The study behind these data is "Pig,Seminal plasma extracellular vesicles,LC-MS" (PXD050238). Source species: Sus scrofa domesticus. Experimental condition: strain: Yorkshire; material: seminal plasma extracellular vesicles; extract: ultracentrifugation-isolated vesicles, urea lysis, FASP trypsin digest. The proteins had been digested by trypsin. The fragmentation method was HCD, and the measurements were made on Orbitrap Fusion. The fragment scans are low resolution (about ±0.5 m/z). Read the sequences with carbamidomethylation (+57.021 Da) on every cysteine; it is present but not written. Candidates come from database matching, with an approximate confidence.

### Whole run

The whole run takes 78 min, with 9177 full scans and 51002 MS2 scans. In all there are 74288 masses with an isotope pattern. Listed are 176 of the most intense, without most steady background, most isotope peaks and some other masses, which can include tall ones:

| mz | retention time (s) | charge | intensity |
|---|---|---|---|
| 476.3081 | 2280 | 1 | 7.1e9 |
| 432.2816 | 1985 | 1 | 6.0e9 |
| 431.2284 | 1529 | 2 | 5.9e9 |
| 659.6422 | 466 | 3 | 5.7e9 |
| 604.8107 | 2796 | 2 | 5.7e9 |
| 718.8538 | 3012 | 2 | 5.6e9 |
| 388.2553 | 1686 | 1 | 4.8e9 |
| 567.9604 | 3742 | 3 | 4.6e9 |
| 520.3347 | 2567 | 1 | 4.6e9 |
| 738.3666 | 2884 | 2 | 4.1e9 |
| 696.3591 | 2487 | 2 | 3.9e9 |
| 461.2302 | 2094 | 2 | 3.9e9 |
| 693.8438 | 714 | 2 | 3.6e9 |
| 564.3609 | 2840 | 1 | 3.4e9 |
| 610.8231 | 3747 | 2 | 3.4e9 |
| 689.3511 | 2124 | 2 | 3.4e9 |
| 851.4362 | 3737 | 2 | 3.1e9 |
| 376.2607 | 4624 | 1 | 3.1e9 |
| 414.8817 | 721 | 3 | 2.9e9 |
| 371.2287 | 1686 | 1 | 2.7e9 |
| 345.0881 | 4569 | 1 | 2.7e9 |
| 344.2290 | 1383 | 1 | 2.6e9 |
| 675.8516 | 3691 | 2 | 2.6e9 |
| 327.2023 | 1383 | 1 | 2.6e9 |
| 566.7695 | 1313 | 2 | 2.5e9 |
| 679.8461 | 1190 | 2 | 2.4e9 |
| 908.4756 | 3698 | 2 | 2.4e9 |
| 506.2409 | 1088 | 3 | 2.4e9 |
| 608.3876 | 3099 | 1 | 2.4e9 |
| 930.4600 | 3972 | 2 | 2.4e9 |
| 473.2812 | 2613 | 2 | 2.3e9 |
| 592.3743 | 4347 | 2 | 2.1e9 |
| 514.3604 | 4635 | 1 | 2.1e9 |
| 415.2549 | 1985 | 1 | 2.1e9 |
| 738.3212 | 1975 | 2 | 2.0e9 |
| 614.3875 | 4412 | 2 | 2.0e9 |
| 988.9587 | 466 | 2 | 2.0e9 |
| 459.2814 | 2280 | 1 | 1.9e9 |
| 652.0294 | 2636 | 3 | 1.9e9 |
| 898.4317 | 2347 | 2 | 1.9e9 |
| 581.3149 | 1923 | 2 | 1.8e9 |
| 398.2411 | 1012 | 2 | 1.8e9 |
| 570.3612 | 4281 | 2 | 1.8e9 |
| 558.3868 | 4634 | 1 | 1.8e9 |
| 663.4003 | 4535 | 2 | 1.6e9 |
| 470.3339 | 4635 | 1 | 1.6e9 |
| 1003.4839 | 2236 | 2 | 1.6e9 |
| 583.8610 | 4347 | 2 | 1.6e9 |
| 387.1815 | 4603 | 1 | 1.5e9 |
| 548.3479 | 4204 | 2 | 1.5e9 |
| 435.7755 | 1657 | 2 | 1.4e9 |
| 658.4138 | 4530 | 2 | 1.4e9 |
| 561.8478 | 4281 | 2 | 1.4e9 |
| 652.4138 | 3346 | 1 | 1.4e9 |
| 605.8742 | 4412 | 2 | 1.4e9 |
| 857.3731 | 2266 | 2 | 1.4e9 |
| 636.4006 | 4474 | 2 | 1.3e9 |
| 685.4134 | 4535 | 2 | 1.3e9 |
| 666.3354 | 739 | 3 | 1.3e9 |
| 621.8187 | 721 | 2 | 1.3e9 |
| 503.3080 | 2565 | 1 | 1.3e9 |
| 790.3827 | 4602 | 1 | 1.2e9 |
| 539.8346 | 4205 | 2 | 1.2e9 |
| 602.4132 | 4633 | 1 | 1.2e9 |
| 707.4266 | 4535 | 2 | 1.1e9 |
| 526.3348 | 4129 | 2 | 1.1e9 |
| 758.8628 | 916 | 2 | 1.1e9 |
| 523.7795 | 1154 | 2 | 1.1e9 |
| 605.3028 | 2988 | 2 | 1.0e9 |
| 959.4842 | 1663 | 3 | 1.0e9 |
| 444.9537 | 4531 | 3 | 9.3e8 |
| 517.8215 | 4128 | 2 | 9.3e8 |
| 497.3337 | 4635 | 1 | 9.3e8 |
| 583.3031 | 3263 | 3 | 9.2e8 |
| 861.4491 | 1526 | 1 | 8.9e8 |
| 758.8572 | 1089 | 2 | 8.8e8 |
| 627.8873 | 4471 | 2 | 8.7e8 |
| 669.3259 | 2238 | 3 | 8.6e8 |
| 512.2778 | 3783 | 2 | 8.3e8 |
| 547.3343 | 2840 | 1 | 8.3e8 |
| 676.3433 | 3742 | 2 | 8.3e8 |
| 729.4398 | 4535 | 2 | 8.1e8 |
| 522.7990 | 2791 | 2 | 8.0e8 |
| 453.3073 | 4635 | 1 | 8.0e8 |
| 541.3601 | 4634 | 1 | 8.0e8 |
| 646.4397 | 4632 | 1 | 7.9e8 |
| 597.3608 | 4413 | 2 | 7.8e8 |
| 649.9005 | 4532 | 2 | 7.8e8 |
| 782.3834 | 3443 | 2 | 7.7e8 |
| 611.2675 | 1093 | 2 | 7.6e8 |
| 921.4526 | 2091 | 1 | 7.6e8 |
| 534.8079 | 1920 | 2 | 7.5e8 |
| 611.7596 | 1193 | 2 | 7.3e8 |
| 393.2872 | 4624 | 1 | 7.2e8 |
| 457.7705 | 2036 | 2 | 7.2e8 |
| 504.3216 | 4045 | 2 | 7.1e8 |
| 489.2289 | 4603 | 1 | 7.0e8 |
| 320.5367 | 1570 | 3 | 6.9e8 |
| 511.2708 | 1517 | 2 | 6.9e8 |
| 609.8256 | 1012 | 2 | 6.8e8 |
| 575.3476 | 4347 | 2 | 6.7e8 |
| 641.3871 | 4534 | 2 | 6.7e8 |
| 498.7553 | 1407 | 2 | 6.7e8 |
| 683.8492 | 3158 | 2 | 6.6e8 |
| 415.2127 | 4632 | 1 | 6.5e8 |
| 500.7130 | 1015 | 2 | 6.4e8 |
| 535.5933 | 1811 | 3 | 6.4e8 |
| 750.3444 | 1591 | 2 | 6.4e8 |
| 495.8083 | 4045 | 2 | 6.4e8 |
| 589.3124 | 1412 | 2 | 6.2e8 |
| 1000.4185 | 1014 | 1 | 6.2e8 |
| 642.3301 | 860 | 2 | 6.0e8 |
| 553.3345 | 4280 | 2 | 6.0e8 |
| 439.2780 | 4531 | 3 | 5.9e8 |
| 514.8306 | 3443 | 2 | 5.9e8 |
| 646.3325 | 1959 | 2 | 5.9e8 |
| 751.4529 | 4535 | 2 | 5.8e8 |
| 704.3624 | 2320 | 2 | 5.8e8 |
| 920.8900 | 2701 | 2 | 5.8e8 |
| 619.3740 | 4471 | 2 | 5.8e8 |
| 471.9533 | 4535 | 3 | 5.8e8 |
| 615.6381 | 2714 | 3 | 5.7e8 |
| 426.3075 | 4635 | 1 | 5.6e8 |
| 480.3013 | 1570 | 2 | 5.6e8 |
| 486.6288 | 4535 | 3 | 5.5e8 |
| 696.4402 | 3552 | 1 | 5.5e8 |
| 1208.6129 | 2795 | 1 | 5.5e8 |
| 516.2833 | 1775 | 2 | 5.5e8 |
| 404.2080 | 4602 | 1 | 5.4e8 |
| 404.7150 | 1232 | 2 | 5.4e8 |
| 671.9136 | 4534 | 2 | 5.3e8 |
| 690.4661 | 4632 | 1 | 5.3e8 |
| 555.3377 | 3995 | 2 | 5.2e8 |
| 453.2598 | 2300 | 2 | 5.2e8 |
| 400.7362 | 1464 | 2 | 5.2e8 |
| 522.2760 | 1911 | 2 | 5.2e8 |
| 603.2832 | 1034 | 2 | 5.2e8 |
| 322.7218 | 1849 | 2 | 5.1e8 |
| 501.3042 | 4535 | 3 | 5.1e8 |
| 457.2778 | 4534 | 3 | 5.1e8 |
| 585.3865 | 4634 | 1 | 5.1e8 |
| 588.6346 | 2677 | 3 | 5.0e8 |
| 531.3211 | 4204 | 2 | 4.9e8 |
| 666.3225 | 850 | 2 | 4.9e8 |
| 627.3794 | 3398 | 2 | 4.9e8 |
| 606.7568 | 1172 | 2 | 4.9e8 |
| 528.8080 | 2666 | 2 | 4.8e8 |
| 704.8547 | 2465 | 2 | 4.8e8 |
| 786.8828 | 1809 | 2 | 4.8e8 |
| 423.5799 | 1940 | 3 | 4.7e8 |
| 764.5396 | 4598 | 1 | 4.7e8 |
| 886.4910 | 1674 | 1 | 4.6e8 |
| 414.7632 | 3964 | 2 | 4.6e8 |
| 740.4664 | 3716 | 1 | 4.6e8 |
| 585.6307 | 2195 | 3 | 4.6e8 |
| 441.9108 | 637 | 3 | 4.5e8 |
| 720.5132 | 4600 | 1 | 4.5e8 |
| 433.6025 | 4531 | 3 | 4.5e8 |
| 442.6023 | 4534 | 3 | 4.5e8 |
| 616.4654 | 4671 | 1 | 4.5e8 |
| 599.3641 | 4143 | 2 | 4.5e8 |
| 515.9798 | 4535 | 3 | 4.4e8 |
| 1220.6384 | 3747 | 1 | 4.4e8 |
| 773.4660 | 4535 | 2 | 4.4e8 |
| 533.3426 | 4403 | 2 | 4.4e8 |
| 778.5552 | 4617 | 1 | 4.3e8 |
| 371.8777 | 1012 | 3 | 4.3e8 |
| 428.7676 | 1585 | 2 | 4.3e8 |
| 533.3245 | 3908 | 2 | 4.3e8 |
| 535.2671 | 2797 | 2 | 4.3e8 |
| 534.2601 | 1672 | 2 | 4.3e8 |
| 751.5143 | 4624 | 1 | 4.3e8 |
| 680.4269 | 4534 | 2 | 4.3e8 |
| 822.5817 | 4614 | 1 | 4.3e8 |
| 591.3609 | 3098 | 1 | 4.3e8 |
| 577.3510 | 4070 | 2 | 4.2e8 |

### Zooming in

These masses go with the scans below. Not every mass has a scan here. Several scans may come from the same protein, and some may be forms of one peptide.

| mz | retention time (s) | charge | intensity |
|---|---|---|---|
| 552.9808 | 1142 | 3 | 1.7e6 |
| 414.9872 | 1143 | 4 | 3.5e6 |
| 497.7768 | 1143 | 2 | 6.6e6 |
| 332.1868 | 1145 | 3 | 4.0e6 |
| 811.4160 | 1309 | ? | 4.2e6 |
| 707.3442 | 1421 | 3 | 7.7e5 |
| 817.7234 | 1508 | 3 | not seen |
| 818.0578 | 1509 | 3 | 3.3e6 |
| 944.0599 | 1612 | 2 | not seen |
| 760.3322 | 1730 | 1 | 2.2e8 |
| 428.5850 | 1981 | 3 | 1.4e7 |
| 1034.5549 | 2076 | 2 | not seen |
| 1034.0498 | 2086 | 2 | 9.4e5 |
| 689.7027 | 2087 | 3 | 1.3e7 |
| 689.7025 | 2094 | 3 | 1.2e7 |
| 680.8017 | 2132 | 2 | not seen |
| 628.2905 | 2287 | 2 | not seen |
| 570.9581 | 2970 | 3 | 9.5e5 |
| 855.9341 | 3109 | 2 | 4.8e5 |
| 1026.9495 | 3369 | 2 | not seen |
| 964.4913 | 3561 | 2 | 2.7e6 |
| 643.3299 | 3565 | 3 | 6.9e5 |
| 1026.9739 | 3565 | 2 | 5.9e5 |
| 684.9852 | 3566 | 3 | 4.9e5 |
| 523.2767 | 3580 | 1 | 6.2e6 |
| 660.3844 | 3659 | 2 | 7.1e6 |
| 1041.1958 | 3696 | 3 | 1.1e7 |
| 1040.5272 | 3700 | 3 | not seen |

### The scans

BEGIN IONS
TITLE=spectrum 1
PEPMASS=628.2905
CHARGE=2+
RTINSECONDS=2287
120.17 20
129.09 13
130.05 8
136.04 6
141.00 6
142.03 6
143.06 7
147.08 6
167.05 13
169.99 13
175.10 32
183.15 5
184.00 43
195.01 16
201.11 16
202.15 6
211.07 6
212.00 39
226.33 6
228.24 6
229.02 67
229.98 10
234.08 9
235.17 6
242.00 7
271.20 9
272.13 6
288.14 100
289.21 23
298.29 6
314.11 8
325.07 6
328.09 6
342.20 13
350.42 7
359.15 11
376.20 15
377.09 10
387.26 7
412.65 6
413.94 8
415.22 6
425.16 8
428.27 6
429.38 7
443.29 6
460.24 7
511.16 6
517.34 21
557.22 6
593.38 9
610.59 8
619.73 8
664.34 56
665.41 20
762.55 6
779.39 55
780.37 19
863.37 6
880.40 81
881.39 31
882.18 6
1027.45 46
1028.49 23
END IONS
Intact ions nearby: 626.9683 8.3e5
Fragment annotation: 120.17 -> immonium F, 175.10 -> y1, 201.11 -> a2, 211.07 -> b2-H2O, 212.00 -> b2-NH3, 229.02 -> b2, 271.20 -> y2-NH3, 288.14 -> y2, 359.15 -> b3-NH3, 376.20 -> b3, 460.24 -> b4-NH3, 517.34 -> y4, 664.34 -> y5, 665.41 -> y5 13C, 779.39 -> y6, 780.37 -> y6 13C, 863.37 -> y7-NH3, 880.40 -> y7, 881.39 -> y7 13C, 1027.45 -> y8, 1028.49 -> y8 13C
Candidate sequences:
1. NNFTDFNN(+0.98)IR, 0.90
2. NNFTDFN(+0.98)NIR, 0.05

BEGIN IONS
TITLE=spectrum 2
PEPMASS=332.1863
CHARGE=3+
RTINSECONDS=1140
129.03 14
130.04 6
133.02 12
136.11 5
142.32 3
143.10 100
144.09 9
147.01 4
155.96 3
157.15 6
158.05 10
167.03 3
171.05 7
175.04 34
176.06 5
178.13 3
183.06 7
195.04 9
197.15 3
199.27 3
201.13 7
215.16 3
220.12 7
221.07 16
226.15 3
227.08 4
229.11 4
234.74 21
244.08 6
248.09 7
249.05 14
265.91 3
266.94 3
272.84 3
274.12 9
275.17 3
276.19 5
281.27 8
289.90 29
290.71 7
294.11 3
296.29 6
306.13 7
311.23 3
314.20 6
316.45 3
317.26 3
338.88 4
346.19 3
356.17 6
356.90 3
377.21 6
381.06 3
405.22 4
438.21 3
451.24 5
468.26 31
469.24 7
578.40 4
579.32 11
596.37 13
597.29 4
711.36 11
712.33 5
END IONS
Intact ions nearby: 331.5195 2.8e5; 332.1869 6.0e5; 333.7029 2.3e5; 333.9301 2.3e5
Fragment annotation: 143.10 -> a2, 158.05 -> y1-NH3, 171.05 -> b2, 175.04 -> y1, 234.74 -> y4²⁺, 274.12 -> y2, 314.20 -> y3-NH3, 356.17 -> y6²⁺, 468.26 -> y4, 579.32 -> y5-NH3, 596.37 -> y5, 597.29 -> y5 13C, 711.36 -> y6, 712.33 -> y6 13C
Candidate sequences:
1. GLLDQHGVR, 0.99

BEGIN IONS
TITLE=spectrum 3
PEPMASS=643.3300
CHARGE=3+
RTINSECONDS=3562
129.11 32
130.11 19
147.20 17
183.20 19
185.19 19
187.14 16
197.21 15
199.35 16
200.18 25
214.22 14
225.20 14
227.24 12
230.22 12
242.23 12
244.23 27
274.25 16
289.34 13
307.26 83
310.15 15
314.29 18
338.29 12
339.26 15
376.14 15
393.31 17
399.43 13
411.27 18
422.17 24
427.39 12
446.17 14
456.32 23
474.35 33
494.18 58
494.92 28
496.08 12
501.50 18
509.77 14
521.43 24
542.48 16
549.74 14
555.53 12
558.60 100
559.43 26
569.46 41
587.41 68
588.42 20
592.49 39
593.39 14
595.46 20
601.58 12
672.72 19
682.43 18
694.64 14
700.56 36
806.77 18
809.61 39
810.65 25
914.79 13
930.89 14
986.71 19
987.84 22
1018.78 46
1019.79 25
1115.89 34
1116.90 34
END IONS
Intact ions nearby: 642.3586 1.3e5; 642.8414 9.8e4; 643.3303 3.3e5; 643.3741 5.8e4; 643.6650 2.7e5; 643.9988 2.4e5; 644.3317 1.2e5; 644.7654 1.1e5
Fragment annotation: 147.20 -> y1, 274.25 -> b3, 289.34 -> y2-H2O, 307.26 -> y2, 474.35 -> b5, 521.43 -> y4, 558.60 -> y10²⁺, 569.46 -> b6-H2O, 587.41 -> b6, 588.42 -> b6 13C, 592.49 -> y5, 593.39 -> y5 13C, 700.56 -> b7, 1018.78 -> y9, 1019.79 -> y9 13C, 1115.89 -> y10
Candidate sequences:
1. SGEEALIIPPDTIAVDCK, 0.99

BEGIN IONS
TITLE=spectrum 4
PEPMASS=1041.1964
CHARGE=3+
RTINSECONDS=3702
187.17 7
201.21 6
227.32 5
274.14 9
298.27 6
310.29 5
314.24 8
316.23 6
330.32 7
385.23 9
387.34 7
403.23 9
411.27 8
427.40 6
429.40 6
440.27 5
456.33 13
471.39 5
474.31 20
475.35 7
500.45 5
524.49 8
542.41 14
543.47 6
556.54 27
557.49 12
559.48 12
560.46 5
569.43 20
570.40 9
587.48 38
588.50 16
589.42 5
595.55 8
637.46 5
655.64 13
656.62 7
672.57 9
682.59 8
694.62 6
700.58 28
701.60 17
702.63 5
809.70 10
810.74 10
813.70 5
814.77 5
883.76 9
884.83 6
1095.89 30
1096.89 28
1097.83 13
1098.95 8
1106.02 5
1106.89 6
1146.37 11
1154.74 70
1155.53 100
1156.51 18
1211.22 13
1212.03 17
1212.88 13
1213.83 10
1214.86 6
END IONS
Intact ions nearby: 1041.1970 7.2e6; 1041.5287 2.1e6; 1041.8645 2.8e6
Fragment annotation: 385.23 -> b4-H2O, 403.23 -> b4, 456.33 -> b5-H2O, 474.31 -> b5, 475.35 -> b5 13C, 556.54 -> y5, 557.49 -> y5 13C, 559.48 -> a6, 569.43 -> b6-H2O, 570.40 -> b6-H2O 13C, 587.48 -> b6, 588.50 -> b6 13C, 655.64 -> y6, 656.62 -> y6 13C, 672.57 -> a7, 682.59 -> b7-H2O, 700.58 -> b7, 813.70 -> b8, 883.76 -> y8, 884.83 -> y8 13C, 1095.89 -> y10, 1106.02 -> y20²⁺
Candidate sequences:
1. SGEEALIIPPDTIAVDCKDPDEVVPVGQR at M+2, 0.90

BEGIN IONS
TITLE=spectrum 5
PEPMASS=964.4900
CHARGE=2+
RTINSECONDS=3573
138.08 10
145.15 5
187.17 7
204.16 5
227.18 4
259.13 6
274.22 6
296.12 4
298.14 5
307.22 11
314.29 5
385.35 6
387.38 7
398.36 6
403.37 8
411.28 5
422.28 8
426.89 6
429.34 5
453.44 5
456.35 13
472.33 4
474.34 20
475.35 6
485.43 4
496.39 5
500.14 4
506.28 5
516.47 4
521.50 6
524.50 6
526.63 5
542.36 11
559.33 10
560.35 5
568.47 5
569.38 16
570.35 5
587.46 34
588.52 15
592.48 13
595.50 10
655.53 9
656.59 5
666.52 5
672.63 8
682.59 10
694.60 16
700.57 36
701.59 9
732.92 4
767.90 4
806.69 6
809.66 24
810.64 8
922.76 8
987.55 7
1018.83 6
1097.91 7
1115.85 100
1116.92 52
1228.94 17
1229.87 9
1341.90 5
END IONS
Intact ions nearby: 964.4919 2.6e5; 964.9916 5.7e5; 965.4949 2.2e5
Same neutral mass as scan 3, in a different charge state and at about the same time. The peaks in common include scan 3's b3, b5, b6, b7, y2, y4, y5 and y10.
Fragment annotation: 145.15 -> b2, 274.22 -> b3, 307.22 -> y2, 385.35 -> b4-H2O, 403.37 -> b4, 422.28 -> y3, 456.35 -> b5-H2O, 474.34 -> b5, 475.35 -> b5 13C, 521.50 -> y4, 559.33 -> a6, 569.38 -> b6-H2O, 570.35 -> b6-H2O 13C, 587.46 -> b6, 588.52 -> b6 13C, 592.48 -> y5, 672.63 -> a7, 682.59 -> b7-H2O, 700.57 -> b7, 701.59 -> b7 13C, 806.69 -> y7, 1115.85 -> y10, 1116.92 -> y10 13C, 1228.94 -> y11, 1229.87 -> y11 13C, 1341.90 -> y12
Candidate sequences:
1. SGEEALIIPPDTIAVDCK, 0.99

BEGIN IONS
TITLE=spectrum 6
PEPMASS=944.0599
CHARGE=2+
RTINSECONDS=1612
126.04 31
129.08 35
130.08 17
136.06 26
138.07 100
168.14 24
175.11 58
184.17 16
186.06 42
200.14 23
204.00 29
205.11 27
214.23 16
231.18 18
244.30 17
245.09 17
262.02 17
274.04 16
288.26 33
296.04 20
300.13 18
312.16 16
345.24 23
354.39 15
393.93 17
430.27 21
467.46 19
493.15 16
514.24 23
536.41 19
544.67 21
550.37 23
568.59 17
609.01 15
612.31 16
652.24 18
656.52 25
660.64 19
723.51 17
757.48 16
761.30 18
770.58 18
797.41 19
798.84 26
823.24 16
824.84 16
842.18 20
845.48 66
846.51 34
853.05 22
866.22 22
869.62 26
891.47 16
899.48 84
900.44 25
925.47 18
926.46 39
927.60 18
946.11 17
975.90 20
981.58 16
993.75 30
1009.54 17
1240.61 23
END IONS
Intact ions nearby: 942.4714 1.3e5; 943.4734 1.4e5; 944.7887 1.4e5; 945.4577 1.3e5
Fragment annotation: no ion series assigned
Candidate sequences: not identified

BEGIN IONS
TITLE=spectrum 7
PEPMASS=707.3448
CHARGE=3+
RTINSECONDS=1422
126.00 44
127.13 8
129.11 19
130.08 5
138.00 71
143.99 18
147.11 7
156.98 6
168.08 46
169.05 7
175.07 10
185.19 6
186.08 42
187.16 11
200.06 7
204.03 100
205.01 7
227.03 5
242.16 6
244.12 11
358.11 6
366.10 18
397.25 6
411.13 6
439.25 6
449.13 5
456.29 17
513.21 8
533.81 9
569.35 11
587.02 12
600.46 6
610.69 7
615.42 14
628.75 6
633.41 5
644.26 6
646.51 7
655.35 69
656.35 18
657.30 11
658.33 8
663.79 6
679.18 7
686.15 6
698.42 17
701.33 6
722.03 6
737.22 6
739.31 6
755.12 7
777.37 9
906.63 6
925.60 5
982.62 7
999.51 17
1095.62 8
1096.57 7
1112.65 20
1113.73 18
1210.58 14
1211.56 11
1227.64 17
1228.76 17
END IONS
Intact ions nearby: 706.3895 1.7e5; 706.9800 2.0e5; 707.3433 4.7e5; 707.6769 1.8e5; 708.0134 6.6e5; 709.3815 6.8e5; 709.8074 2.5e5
Fragment annotation: no ion series assigned
Candidate sequences: none found

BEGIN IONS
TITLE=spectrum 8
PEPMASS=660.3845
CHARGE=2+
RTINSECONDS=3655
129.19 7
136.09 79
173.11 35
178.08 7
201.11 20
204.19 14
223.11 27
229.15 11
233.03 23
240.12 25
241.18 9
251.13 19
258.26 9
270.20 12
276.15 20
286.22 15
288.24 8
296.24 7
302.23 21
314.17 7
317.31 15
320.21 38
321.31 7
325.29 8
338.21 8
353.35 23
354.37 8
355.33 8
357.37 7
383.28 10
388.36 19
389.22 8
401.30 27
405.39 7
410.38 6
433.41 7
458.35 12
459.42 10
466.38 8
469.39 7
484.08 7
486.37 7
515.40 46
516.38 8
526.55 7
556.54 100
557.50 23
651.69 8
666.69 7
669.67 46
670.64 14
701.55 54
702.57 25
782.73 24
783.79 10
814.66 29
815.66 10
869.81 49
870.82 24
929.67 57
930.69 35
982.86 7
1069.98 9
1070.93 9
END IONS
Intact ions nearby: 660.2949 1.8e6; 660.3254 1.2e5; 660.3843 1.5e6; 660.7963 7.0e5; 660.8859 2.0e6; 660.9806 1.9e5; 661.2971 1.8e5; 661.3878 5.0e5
Fragment annotation: 129.19 -> y1-H2O, 204.19 -> y2, 223.11 -> a2, 251.13 -> b2, 317.31 -> y3, 320.21 -> b3-H2O, 338.21 -> b3, 388.36 -> y4, 433.41 -> b4-H2O, 526.55 -> y11-H2O²⁺, 556.54 -> y6, 557.50 -> y6 13C, 669.67 -> y7, 670.64 -> y7 13C, 782.73 -> y8, 783.79 -> y8 13C, 869.81 -> y9, 870.82 -> y9 13C, 982.86 -> y10, 1069.98 -> y11
Candidate sequences:
1. YSSLSILPAALGK, 0.99

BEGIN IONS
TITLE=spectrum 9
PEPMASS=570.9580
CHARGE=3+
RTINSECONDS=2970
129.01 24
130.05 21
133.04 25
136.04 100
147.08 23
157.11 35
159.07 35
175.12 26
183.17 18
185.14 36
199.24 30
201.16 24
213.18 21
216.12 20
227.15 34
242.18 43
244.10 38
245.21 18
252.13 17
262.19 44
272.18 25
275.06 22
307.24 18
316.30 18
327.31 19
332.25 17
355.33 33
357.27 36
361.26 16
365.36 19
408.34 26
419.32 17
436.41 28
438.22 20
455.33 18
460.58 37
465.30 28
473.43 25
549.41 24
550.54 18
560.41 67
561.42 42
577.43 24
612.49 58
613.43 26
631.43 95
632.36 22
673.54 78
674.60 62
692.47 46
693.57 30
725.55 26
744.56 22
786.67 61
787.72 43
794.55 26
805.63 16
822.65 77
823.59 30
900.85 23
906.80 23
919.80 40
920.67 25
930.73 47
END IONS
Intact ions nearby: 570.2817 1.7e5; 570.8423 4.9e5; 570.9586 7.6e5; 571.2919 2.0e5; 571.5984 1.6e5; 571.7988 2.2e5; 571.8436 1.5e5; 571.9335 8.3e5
Fragment annotation: 147.08 -> y1, 157.11 -> a2, 185.14 -> b2, 262.19 -> y2, 361.26 -> y3, 419.32 -> b4-NH3, 436.41 -> b4, 460.58 -> y8²⁺, 549.41 -> b5, 577.43 -> y5, 692.47 -> y6, 725.55 -> b13²⁺, 805.63 -> y7
Candidate sequences:
1. AINHILEDLDTN(+0.98)VDK, 0.95

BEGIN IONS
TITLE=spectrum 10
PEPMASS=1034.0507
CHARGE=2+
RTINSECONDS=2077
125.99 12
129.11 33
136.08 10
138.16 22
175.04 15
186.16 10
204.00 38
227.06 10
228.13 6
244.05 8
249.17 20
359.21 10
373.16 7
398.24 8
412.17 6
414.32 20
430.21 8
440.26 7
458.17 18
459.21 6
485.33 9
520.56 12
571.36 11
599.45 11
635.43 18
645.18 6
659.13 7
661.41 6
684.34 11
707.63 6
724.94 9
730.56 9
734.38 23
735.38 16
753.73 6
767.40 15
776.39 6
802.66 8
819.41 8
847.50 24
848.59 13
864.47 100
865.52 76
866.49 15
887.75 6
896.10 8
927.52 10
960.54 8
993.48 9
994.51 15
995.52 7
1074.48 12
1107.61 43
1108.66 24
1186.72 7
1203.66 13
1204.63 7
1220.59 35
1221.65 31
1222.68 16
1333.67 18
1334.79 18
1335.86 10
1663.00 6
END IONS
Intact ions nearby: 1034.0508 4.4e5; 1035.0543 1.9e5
Fragment annotation: 175.04 -> y1, 249.17 -> a2, 414.32 -> y4, 485.33 -> y5, 599.45 -> y6, 635.43 -> b5, 734.38 -> b6, 767.40 -> y8, 819.41 -> a7, 847.50 -> b7, 848.59 -> b7 13C, 864.47 -> y9, 896.10 -> y17²⁺, 960.54 -> b8, 993.48 -> y10, 1074.48 -> b9, 1107.61 -> y11, 1108.66 -> y11 13C, 1186.72 -> b10-NH3, 1203.66 -> b10, 1204.63 -> b10 13C, 1220.59 -> y12, 1221.65 -> y12 13C, 1333.67 -> y13, 1334.79 -> y13 13C, 1663.00 -> y16
Candidate sequences:
1. YIKDDVILNEPPANAPAAR, 0.99

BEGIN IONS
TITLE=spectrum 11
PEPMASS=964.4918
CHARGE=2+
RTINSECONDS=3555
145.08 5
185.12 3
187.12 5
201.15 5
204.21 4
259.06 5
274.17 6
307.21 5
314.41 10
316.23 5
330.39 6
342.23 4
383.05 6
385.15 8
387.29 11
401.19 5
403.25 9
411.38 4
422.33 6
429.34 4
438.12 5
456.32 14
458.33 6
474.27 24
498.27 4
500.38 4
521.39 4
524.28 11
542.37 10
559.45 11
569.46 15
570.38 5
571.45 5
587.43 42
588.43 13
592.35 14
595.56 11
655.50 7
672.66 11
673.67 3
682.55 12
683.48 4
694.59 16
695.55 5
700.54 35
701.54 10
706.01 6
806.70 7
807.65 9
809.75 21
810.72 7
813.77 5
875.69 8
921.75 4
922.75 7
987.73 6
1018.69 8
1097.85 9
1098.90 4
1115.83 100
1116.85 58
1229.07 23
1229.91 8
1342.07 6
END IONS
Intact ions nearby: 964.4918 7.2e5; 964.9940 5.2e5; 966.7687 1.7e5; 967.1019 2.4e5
Same neutral mass as scan 3, in a different charge state and at about the same time. Recurring here: scan 3's b5, b6, b7, y2, y4, y5, y9 and y10.
Fragment annotation: 145.08 -> b2, 274.17 -> b3, 307.21 -> y2, 385.15 -> b4-H2O, 403.25 -> b4, 422.33 -> y3, 456.32 -> b5-H2O, 474.27 -> b5, 521.39 -> y4, 559.45 -> a6, 569.46 -> b6-H2O, 570.38 -> b6-H2O 13C, 587.43 -> b6, 588.43 -> b6 13C, 592.35 -> y5, 672.66 -> a7, 682.55 -> b7-H2O, 683.48 -> b7-H2O 13C, 700.54 -> b7, 701.54 -> b7 13C, 806.70 -> y7, 813.77 -> b8, 1018.69 -> y9, 1115.83 -> y10, 1116.85 -> y10 13C, 1229.07 -> y11, 1229.91 -> y11 13C
Candidate sequences:
1. SGEEALIIPPDTIAVDCK, 0.99

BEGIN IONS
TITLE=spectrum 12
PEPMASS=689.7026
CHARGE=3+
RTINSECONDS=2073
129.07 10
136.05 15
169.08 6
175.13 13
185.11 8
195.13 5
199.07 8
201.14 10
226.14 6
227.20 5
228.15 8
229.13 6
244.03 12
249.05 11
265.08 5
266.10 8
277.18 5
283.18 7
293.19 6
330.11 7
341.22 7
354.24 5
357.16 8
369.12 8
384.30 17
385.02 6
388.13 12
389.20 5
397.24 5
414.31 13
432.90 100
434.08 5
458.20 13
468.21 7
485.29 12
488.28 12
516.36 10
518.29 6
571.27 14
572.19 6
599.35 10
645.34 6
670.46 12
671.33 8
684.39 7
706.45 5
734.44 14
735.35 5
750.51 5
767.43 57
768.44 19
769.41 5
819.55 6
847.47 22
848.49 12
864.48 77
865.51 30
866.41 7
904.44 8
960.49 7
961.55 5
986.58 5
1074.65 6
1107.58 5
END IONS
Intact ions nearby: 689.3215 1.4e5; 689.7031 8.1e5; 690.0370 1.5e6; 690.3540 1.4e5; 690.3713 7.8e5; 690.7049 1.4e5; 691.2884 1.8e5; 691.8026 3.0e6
Same neutral mass as scan 10, at another charge and at about the same time. The peaks in common include that scan's b9, y1, y4, y5, y6, y8, y9 and y11.
Fragment annotation: 136.05 -> immonium Y, 175.13 -> y1, 228.15 -> y2-H2O, 277.18 -> b2, 384.30 -> y8²⁺, 397.24 -> y4-NH3, 414.31 -> y4, 432.90 -> y9²⁺, 485.29 -> y5, 488.28 -> y10-H2O²⁺, 599.35 -> y6, 670.46 -> y7, 734.44 -> b6, 735.35 -> b6 13C, 767.43 -> y8, 768.44 -> y8 13C, 847.47 -> b7, 848.49 -> b7 13C, 864.48 -> y9, 865.51 -> y9 13C, 960.49 -> b8, 961.55 -> b8 13C, 1074.65 -> b9, 1107.58 -> y11
Candidate sequences:
1. YIKDDVILNEPPANAPAAR, 0.99

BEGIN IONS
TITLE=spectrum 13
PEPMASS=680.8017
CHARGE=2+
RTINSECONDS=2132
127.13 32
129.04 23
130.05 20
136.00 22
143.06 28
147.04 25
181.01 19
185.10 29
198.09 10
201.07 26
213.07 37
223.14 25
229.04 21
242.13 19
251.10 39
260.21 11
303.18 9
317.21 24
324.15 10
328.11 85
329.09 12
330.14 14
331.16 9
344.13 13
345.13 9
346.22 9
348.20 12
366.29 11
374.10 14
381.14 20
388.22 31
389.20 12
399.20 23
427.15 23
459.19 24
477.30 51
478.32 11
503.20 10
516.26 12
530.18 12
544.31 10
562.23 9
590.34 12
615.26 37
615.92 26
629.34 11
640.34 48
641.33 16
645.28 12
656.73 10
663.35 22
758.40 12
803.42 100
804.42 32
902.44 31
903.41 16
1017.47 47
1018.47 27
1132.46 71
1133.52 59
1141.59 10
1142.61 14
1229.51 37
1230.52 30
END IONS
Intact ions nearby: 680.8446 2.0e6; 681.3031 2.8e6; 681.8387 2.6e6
Fragment annotation: 129.04 -> y1-H2O, 136.00 -> immonium Y, 147.04 -> y1, 201.07 -> a2, 229.04 -> b2, 242.13 -> y2-H2O, 260.21 -> y2, 317.21 -> y3, 344.13 -> b3, 459.19 -> b4, 477.30 -> y4, 478.32 -> y4 13C, 530.18 -> a5, 615.26 -> y10²⁺, 640.34 -> y5, 641.33 -> y5 13C, 803.42 -> y6, 804.42 -> y6 13C, 902.44 -> y7, 903.41 -> y7 13C, 1017.47 -> y8, 1018.47 -> y8 13C, 1132.46 -> y9, 1133.52 -> y9 13C, 1229.51 -> y10, 1230.52 -> y10 13C
Candidate sequences:
1. MPDDVYYCGIK, 0.99

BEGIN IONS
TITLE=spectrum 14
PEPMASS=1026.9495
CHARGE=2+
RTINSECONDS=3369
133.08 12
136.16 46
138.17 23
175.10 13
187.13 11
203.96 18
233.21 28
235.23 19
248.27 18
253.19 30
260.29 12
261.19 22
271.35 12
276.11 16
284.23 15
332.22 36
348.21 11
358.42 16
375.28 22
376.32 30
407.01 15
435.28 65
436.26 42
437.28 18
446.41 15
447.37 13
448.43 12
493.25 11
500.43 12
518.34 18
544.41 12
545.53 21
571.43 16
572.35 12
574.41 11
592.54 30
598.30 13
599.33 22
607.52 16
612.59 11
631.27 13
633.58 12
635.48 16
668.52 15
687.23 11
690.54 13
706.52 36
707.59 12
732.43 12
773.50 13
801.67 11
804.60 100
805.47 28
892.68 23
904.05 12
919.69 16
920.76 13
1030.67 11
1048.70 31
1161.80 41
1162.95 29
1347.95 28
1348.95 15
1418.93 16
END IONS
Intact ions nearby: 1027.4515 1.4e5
Fragment annotation: 136.16 -> immonium Y, 248.27 -> y2, 260.29 -> b2, 375.28 -> b3, 376.32 -> y3, 574.41 -> y5-H2O, 592.54 -> y5, 607.52 -> a5, 635.48 -> b5, 690.54 -> y6-NH3, 706.52 -> b6, 804.60 -> y7, 805.47 -> y7 13C, 892.68 -> b7, 919.69 -> y8, 1030.67 -> y9-H2O, 1048.70 -> y9, 1161.80 -> y10, 1162.95 -> y10 13C, 1347.95 -> y11, 1348.95 -> y11 13C, 1418.93 -> y12
Candidate sequences:
1. VCDPYAWLEDPDSEQTK, 0.99

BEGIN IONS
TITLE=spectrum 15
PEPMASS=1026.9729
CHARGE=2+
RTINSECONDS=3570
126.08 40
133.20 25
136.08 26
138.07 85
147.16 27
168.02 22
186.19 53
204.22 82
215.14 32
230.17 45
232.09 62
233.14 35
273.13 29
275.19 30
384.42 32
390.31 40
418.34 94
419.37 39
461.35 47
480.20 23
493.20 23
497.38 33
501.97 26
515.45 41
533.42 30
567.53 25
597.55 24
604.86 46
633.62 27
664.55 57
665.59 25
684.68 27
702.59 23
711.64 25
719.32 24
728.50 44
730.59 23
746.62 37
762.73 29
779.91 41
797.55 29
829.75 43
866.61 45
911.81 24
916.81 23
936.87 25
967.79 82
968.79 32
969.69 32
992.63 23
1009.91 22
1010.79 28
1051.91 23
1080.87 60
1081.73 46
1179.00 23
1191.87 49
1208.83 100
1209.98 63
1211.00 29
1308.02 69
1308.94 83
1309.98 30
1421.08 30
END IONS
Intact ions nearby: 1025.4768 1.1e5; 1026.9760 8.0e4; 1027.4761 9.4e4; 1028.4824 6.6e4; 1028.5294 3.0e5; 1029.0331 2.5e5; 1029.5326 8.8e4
Fragment annotation: 204.22 -> a2, 232.09 -> b2 or y2, 418.34 -> y4, 461.35 -> b4, 515.45 -> b5-NH3 or y5-H2O, 533.42 -> y5, 604.86 -> y11²⁺, 633.62 -> b6, 664.55 -> y6, 665.59 -> y6 13C, 728.50 -> b7-H2O, 746.62 -> b7, 866.61 -> y8, 911.81 -> y17²⁺, 967.79 -> y9, 968.79 -> y9 13C, 1080.87 -> y10, 1081.73 -> y10 13C, 1208.83 -> y11, 1209.98 -> y11 13C, 1308.02 -> y12, 1421.08 -> y13
Candidate sequences:
1. ACNDATLVQITSN(+0.98)MDSVGR, 0.95

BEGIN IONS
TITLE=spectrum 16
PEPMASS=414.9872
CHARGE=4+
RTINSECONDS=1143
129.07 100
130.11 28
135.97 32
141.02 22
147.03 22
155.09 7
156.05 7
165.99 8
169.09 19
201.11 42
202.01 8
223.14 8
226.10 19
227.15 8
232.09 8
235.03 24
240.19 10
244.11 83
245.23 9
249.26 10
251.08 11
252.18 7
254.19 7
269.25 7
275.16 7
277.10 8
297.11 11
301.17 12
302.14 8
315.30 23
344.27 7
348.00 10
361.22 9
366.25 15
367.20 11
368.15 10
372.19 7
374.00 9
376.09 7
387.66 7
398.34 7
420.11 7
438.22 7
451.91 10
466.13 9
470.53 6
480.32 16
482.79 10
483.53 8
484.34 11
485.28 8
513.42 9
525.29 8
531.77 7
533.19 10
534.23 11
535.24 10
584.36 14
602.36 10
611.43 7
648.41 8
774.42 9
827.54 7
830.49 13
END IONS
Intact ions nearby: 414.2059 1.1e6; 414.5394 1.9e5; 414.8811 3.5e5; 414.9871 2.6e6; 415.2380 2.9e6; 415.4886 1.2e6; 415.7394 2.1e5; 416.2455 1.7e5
Fragment annotation: 129.07 -> y1-H2O, 135.97 -> immonium Y, 147.03 -> y1, 201.11 -> a2, 226.10 -> y2-H2O, 244.11 -> y2, 297.11 -> y3-H2O, 315.30 -> y3, 482.79 -> y8²⁺, 484.34 -> b9²⁺, 525.29 -> b5, 602.36 -> y11²⁺, 827.54 -> y7, 830.49 -> b8
Candidate sequences:
1. DIKPAAPHHYLVAPK, 0.95

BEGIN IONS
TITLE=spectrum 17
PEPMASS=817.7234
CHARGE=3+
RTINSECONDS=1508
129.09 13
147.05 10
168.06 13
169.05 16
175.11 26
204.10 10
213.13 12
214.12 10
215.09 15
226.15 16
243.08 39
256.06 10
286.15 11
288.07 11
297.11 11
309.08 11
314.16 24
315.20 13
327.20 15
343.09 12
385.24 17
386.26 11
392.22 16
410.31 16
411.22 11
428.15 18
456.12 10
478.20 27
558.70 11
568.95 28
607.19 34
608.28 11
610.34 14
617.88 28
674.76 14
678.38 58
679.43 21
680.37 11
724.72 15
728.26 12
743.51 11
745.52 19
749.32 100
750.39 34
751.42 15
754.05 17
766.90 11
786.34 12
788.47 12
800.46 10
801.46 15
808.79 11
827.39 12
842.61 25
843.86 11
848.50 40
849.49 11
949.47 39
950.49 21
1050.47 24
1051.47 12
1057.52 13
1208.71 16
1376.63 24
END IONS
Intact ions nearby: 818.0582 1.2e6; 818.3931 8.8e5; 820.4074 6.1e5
Fragment annotation: 175.11 -> y1, 215.09 -> a2, 243.08 -> b2, 286.15 -> a3 or y2-H2O, 314.16 -> b3, 385.24 -> b4, 456.12 -> b5, 478.20 -> y4, 607.19 -> y5, 608.28 -> y5 13C, 610.34 -> b7-H2O, 678.38 -> y6, 679.43 -> y6 13C, 749.32 -> y7, 750.39 -> y7 13C, 848.50 -> y8, 849.49 -> y8 13C, 949.47 -> y9, 950.49 -> y9 13C, 1050.47 -> y10, 1051.47 -> y10 13C, 1057.52 -> b12-H2O, 1208.71 -> y12, 1376.63 -> y14
Candidate sequences:
1. LEAAATADTSGSPAGTTTVAAESSER, 0.99

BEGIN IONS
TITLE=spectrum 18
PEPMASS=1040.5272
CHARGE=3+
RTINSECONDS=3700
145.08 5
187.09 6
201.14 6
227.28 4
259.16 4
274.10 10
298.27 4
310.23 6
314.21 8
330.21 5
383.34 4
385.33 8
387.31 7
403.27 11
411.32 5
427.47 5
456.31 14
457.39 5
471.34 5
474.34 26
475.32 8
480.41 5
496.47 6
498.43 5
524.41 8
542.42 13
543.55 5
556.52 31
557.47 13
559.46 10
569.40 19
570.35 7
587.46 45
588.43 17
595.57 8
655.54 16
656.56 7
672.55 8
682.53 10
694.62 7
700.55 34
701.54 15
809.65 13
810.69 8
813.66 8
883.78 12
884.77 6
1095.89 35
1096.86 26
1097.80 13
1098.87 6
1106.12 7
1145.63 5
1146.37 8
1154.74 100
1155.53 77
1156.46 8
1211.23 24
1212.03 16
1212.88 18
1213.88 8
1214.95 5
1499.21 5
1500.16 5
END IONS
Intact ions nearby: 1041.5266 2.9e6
Compared with scan 11, this peptide measures about 1191.59 Da heavier. Recurring here: scan 11's b4, b5, b6, b7 and b8.
Fragment annotation: 385.33 -> b4-H2O, 403.27 -> b4, 456.31 -> b5-H2O, 457.39 -> b5-H2O 13C, 474.34 -> b5, 475.32 -> b5 13C, 556.52 -> y5, 557.47 -> y5 13C, 559.46 -> a6, 569.40 -> b6-H2O, 570.35 -> b6-H2O 13C, 587.46 -> b6, 588.43 -> b6 13C, 595.57 -> y16³⁺, 655.54 -> y6, 656.56 -> y6 13C, 672.55 -> a7, 682.53 -> b7-H2O, 700.55 -> b7, 701.54 -> b7 13C, 813.66 -> b8, 883.78 -> y8 or y16-H2O²⁺, 1095.89 -> y10, 1096.86 -> y10 13C
Candidate sequences:
1. SGEEALIIPPDTIAVDCKDPDEVVPVGQR, 0.90

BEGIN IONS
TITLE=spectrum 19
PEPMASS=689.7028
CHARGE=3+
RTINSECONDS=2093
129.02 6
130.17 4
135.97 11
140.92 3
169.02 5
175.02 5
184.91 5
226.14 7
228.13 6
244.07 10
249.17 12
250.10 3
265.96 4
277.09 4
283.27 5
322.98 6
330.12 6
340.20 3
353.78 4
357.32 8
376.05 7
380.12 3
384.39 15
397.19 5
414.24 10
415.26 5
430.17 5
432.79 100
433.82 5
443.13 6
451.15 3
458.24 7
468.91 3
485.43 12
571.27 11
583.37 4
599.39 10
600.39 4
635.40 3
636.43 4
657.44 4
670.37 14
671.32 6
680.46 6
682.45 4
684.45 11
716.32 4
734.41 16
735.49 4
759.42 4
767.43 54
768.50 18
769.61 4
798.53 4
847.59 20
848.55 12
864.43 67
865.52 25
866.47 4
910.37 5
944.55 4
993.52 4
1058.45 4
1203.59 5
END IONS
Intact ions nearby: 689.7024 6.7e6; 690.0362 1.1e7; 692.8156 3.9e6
The same neutral mass as scan 10, at another charge and at about the same time. Shared peaks include scan 10's b6, b7, y4, y5, y6, y8, y9 and y10.
Fragment annotation: 228.13 -> y2-H2O, 249.17 -> a2, 277.09 -> b2, 384.39 -> y8²⁺, 414.24 -> y4, 432.79 -> y9²⁺, 485.43 -> y5, 599.39 -> y6, 600.39 -> y6 13C, 635.40 -> b5, 670.37 -> y7, 671.32 -> y7 13C, 734.41 -> b6, 735.49 -> b6 13C, 767.43 -> y8, 768.50 -> y8 13C, 847.59 -> b7, 848.55 -> b7 13C, 864.43 -> y9, 865.52 -> y9 13C, 993.52 -> y10
Candidate sequences:
1. YIKDDVILNEPPANAPAAR, 0.99

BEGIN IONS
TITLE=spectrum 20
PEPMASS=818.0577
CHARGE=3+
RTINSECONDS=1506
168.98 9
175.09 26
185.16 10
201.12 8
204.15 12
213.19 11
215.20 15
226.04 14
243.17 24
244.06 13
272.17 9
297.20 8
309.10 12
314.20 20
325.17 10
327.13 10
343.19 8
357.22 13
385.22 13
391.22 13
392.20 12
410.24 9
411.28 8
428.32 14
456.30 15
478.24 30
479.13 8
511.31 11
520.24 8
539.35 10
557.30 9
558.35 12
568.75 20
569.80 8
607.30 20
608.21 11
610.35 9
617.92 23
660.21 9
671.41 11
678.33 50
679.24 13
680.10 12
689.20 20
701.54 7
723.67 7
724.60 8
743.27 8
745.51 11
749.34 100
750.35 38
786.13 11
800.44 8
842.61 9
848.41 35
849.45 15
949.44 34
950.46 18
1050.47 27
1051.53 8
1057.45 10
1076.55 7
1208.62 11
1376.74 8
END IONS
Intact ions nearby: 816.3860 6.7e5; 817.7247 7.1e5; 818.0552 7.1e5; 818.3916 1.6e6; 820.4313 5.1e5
Fragment annotation: 175.09 -> y1, 215.20 -> a2, 243.17 -> b2, 297.20 -> b3-NH3, 314.20 -> b3, 357.22 -> a4, 385.22 -> b4, 391.22 -> y3, 456.30 -> b5, 478.24 -> y4, 479.13 -> y4 13C, 539.35 -> b6-H2O, 557.30 -> b6, 607.30 -> y5, 610.35 -> b7-H2O, 678.33 -> y6, 679.24 -> y6 13C, 689.20 -> y14²⁺, 701.54 -> b16²⁺, 749.34 -> y7, 750.35 -> y7 13C, 848.41 -> y8, 849.45 -> y8 13C, 949.44 -> y9, 950.46 -> y9 13C, 1050.47 -> y10, 1051.53 -> y10 13C, 1057.45 -> b12-H2O, 1208.62 -> y12, 1376.74 -> y14
Candidate sequences:
1. LEAAATADTSGSPAGTTTVAAESSER at M+1, 0.99

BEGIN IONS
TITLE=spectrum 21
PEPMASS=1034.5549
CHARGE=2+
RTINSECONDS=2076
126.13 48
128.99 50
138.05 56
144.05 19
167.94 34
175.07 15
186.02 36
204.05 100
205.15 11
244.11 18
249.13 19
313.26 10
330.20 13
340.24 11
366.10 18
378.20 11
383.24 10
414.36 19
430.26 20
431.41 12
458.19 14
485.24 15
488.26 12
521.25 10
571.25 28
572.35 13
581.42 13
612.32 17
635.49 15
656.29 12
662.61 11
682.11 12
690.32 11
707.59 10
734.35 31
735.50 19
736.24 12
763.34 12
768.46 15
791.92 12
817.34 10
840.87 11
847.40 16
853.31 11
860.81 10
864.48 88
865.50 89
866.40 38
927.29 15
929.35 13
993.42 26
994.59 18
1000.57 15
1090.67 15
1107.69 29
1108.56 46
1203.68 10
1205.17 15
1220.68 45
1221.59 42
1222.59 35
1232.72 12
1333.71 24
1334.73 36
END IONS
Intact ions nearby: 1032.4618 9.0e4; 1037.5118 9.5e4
Fragment annotation: 175.07 -> y1, 249.13 -> a2, 414.36 -> y4, 485.24 -> y5, 581.42 -> y6-H2O, 734.35 -> b6, 735.50 -> b6 13C, 791.92 -> b14²⁺, 847.40 -> b7, 864.48 -> y9, 993.42 -> y10, 994.59 -> y10 13C, 1107.69 -> y11, 1203.68 -> b10, 1220.68 -> y12, 1221.59 -> y12 13C, 1333.71 -> y13
Candidate sequences:
1. YIKDDVILNEPPANAPAAR at M+1, 0.95

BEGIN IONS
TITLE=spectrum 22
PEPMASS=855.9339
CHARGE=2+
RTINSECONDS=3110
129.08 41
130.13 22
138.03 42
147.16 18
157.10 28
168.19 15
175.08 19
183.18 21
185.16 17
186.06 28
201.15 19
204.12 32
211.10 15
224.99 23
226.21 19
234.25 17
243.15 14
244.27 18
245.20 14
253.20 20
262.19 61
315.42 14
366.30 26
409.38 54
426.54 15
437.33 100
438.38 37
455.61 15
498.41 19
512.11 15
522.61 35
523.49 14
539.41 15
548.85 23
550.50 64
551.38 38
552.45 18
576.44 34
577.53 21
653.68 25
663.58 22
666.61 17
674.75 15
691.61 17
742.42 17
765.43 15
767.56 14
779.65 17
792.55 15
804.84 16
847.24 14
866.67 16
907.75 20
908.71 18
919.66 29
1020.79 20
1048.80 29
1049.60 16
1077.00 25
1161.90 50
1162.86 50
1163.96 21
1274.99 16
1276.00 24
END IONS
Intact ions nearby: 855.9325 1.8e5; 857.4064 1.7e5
Same neutral mass as scan 9, in a different charge state, but 2 min later. A modification may sit on another residue here, which would move the fragments between the two sites. The peaks in common include scan 9's b2, y1 and y2.
Fragment annotation: 147.16 -> y1, 185.16 -> b2, 244.27 -> y2-H2O, 262.19 -> y2, 409.38 -> a4, 437.33 -> b4, 438.38 -> b4 13C, 550.50 -> b5, 576.44 -> y5, 663.58 -> b6, 691.61 -> y6, 792.55 -> b7, 804.84 -> y7, 847.24 -> precursor-H2O²⁺, 907.75 -> b8, 919.66 -> y8, 1020.79 -> b9, 1048.80 -> y9, 1161.90 -> y10, 1274.99 -> y11
Candidate sequences:
1. AIN(+0.98)HILEDLDTNVDK, 0.95

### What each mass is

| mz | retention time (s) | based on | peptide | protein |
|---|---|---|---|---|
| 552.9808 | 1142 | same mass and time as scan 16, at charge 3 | DIKPAAPHHYLVAPK | HINT3 |
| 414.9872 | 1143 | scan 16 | DIKPAAPHHYLVAPK | HINT3 |
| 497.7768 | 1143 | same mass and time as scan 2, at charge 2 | GLLDQHGVR | PRXL2B |
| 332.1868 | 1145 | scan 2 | GLLDQHGVR | PRXL2B |
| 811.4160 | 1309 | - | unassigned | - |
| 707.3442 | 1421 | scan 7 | unassigned | - |
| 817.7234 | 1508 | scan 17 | LEAAATADTSGSPAGTTTVAAESSER | HINT3 |
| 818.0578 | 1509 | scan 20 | LEAAATADTSGSPAGTTTVAAESSER at M+1 | HINT3 |
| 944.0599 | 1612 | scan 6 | unassigned | - |
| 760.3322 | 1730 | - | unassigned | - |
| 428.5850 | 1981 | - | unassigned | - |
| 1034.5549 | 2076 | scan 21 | YIKDDVILNEPPANAPAAR at M+1 | Integral membrane protein 2 (A0A480V4R2) |
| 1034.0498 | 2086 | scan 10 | YIKDDVILNEPPANAPAAR | Integral membrane protein 2 (A0A480V4R2) |
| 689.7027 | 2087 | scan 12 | YIKDDVILNEPPANAPAAR | Integral membrane protein 2 (A0A480V4R2) |
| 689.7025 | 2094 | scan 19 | YIKDDVILNEPPANAPAAR | Integral membrane protein 2 (A0A480V4R2) |
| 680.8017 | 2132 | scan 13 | MPDDVYYCGIK | Integral membrane protein 2 (A0A480V4R2) |
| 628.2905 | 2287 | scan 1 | NNFTDFNN(+0.98)IR (site uncertain) | HINT3 |
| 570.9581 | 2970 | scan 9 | AINHILEDLDTN(+0.98)VDK | Protein S100-A9 (A0A8D1FV20) |
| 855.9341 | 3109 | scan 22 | AIN(+0.98)HILEDLDTNVDK | Protein S100-A9 (A0A8D1FV20) |
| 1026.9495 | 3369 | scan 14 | VCDPYAWLEDPDSEQTK | PREP |
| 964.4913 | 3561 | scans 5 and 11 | SGEEALIIPPDTIAVDCK | Integral membrane protein 2 (A0A480V4R2) |
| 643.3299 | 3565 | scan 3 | SGEEALIIPPDTIAVDCK | Integral membrane protein 2 (A0A480V4R2) |
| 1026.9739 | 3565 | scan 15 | ACNDATLVQITSN(+0.98)MDSVGR | GNB4 |
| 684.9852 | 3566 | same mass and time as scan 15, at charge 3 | ACNDATLVQITSN(+0.98)MDSVGR | GNB4 |
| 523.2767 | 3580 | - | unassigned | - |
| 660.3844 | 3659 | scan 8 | YSSLSILPAALGK | PRXL2B |
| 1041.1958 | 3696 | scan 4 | SGEEALIIPPDTIAVDCKDPDEVVPVGQR at M+2 | Integral membrane protein 2 (A0A480V4R2) |
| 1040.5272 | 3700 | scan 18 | SGEEALIIPPDTIAVDCKDPDEVVPVGQR | Integral membrane protein 2 (A0A480V4R2) |

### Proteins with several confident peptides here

- Scans 1, 16, 17 and 20: 3 peptides of Adenosine 5'-monophosphoramidase HINT3 (HINT3, A0A8D0JUM2). These scans cover residues 16-41, 76-90 and 121-130 of its 182 residues.
- Scans 2 and 8: 2 peptides of Prostamide/prostaglandin F synthase (PRXL2B, A9CQL8). These scans cover residues 59-67 and 108-120 of its 202 residues.
- Scans 3, 4, 5, 10, 11, 12, 13, 18, 19 and 21: 4 peptides of Integral membrane protein 2 (A0A480V4R2). These scans cover residues 22-50 and 87-116 of its 271 residues.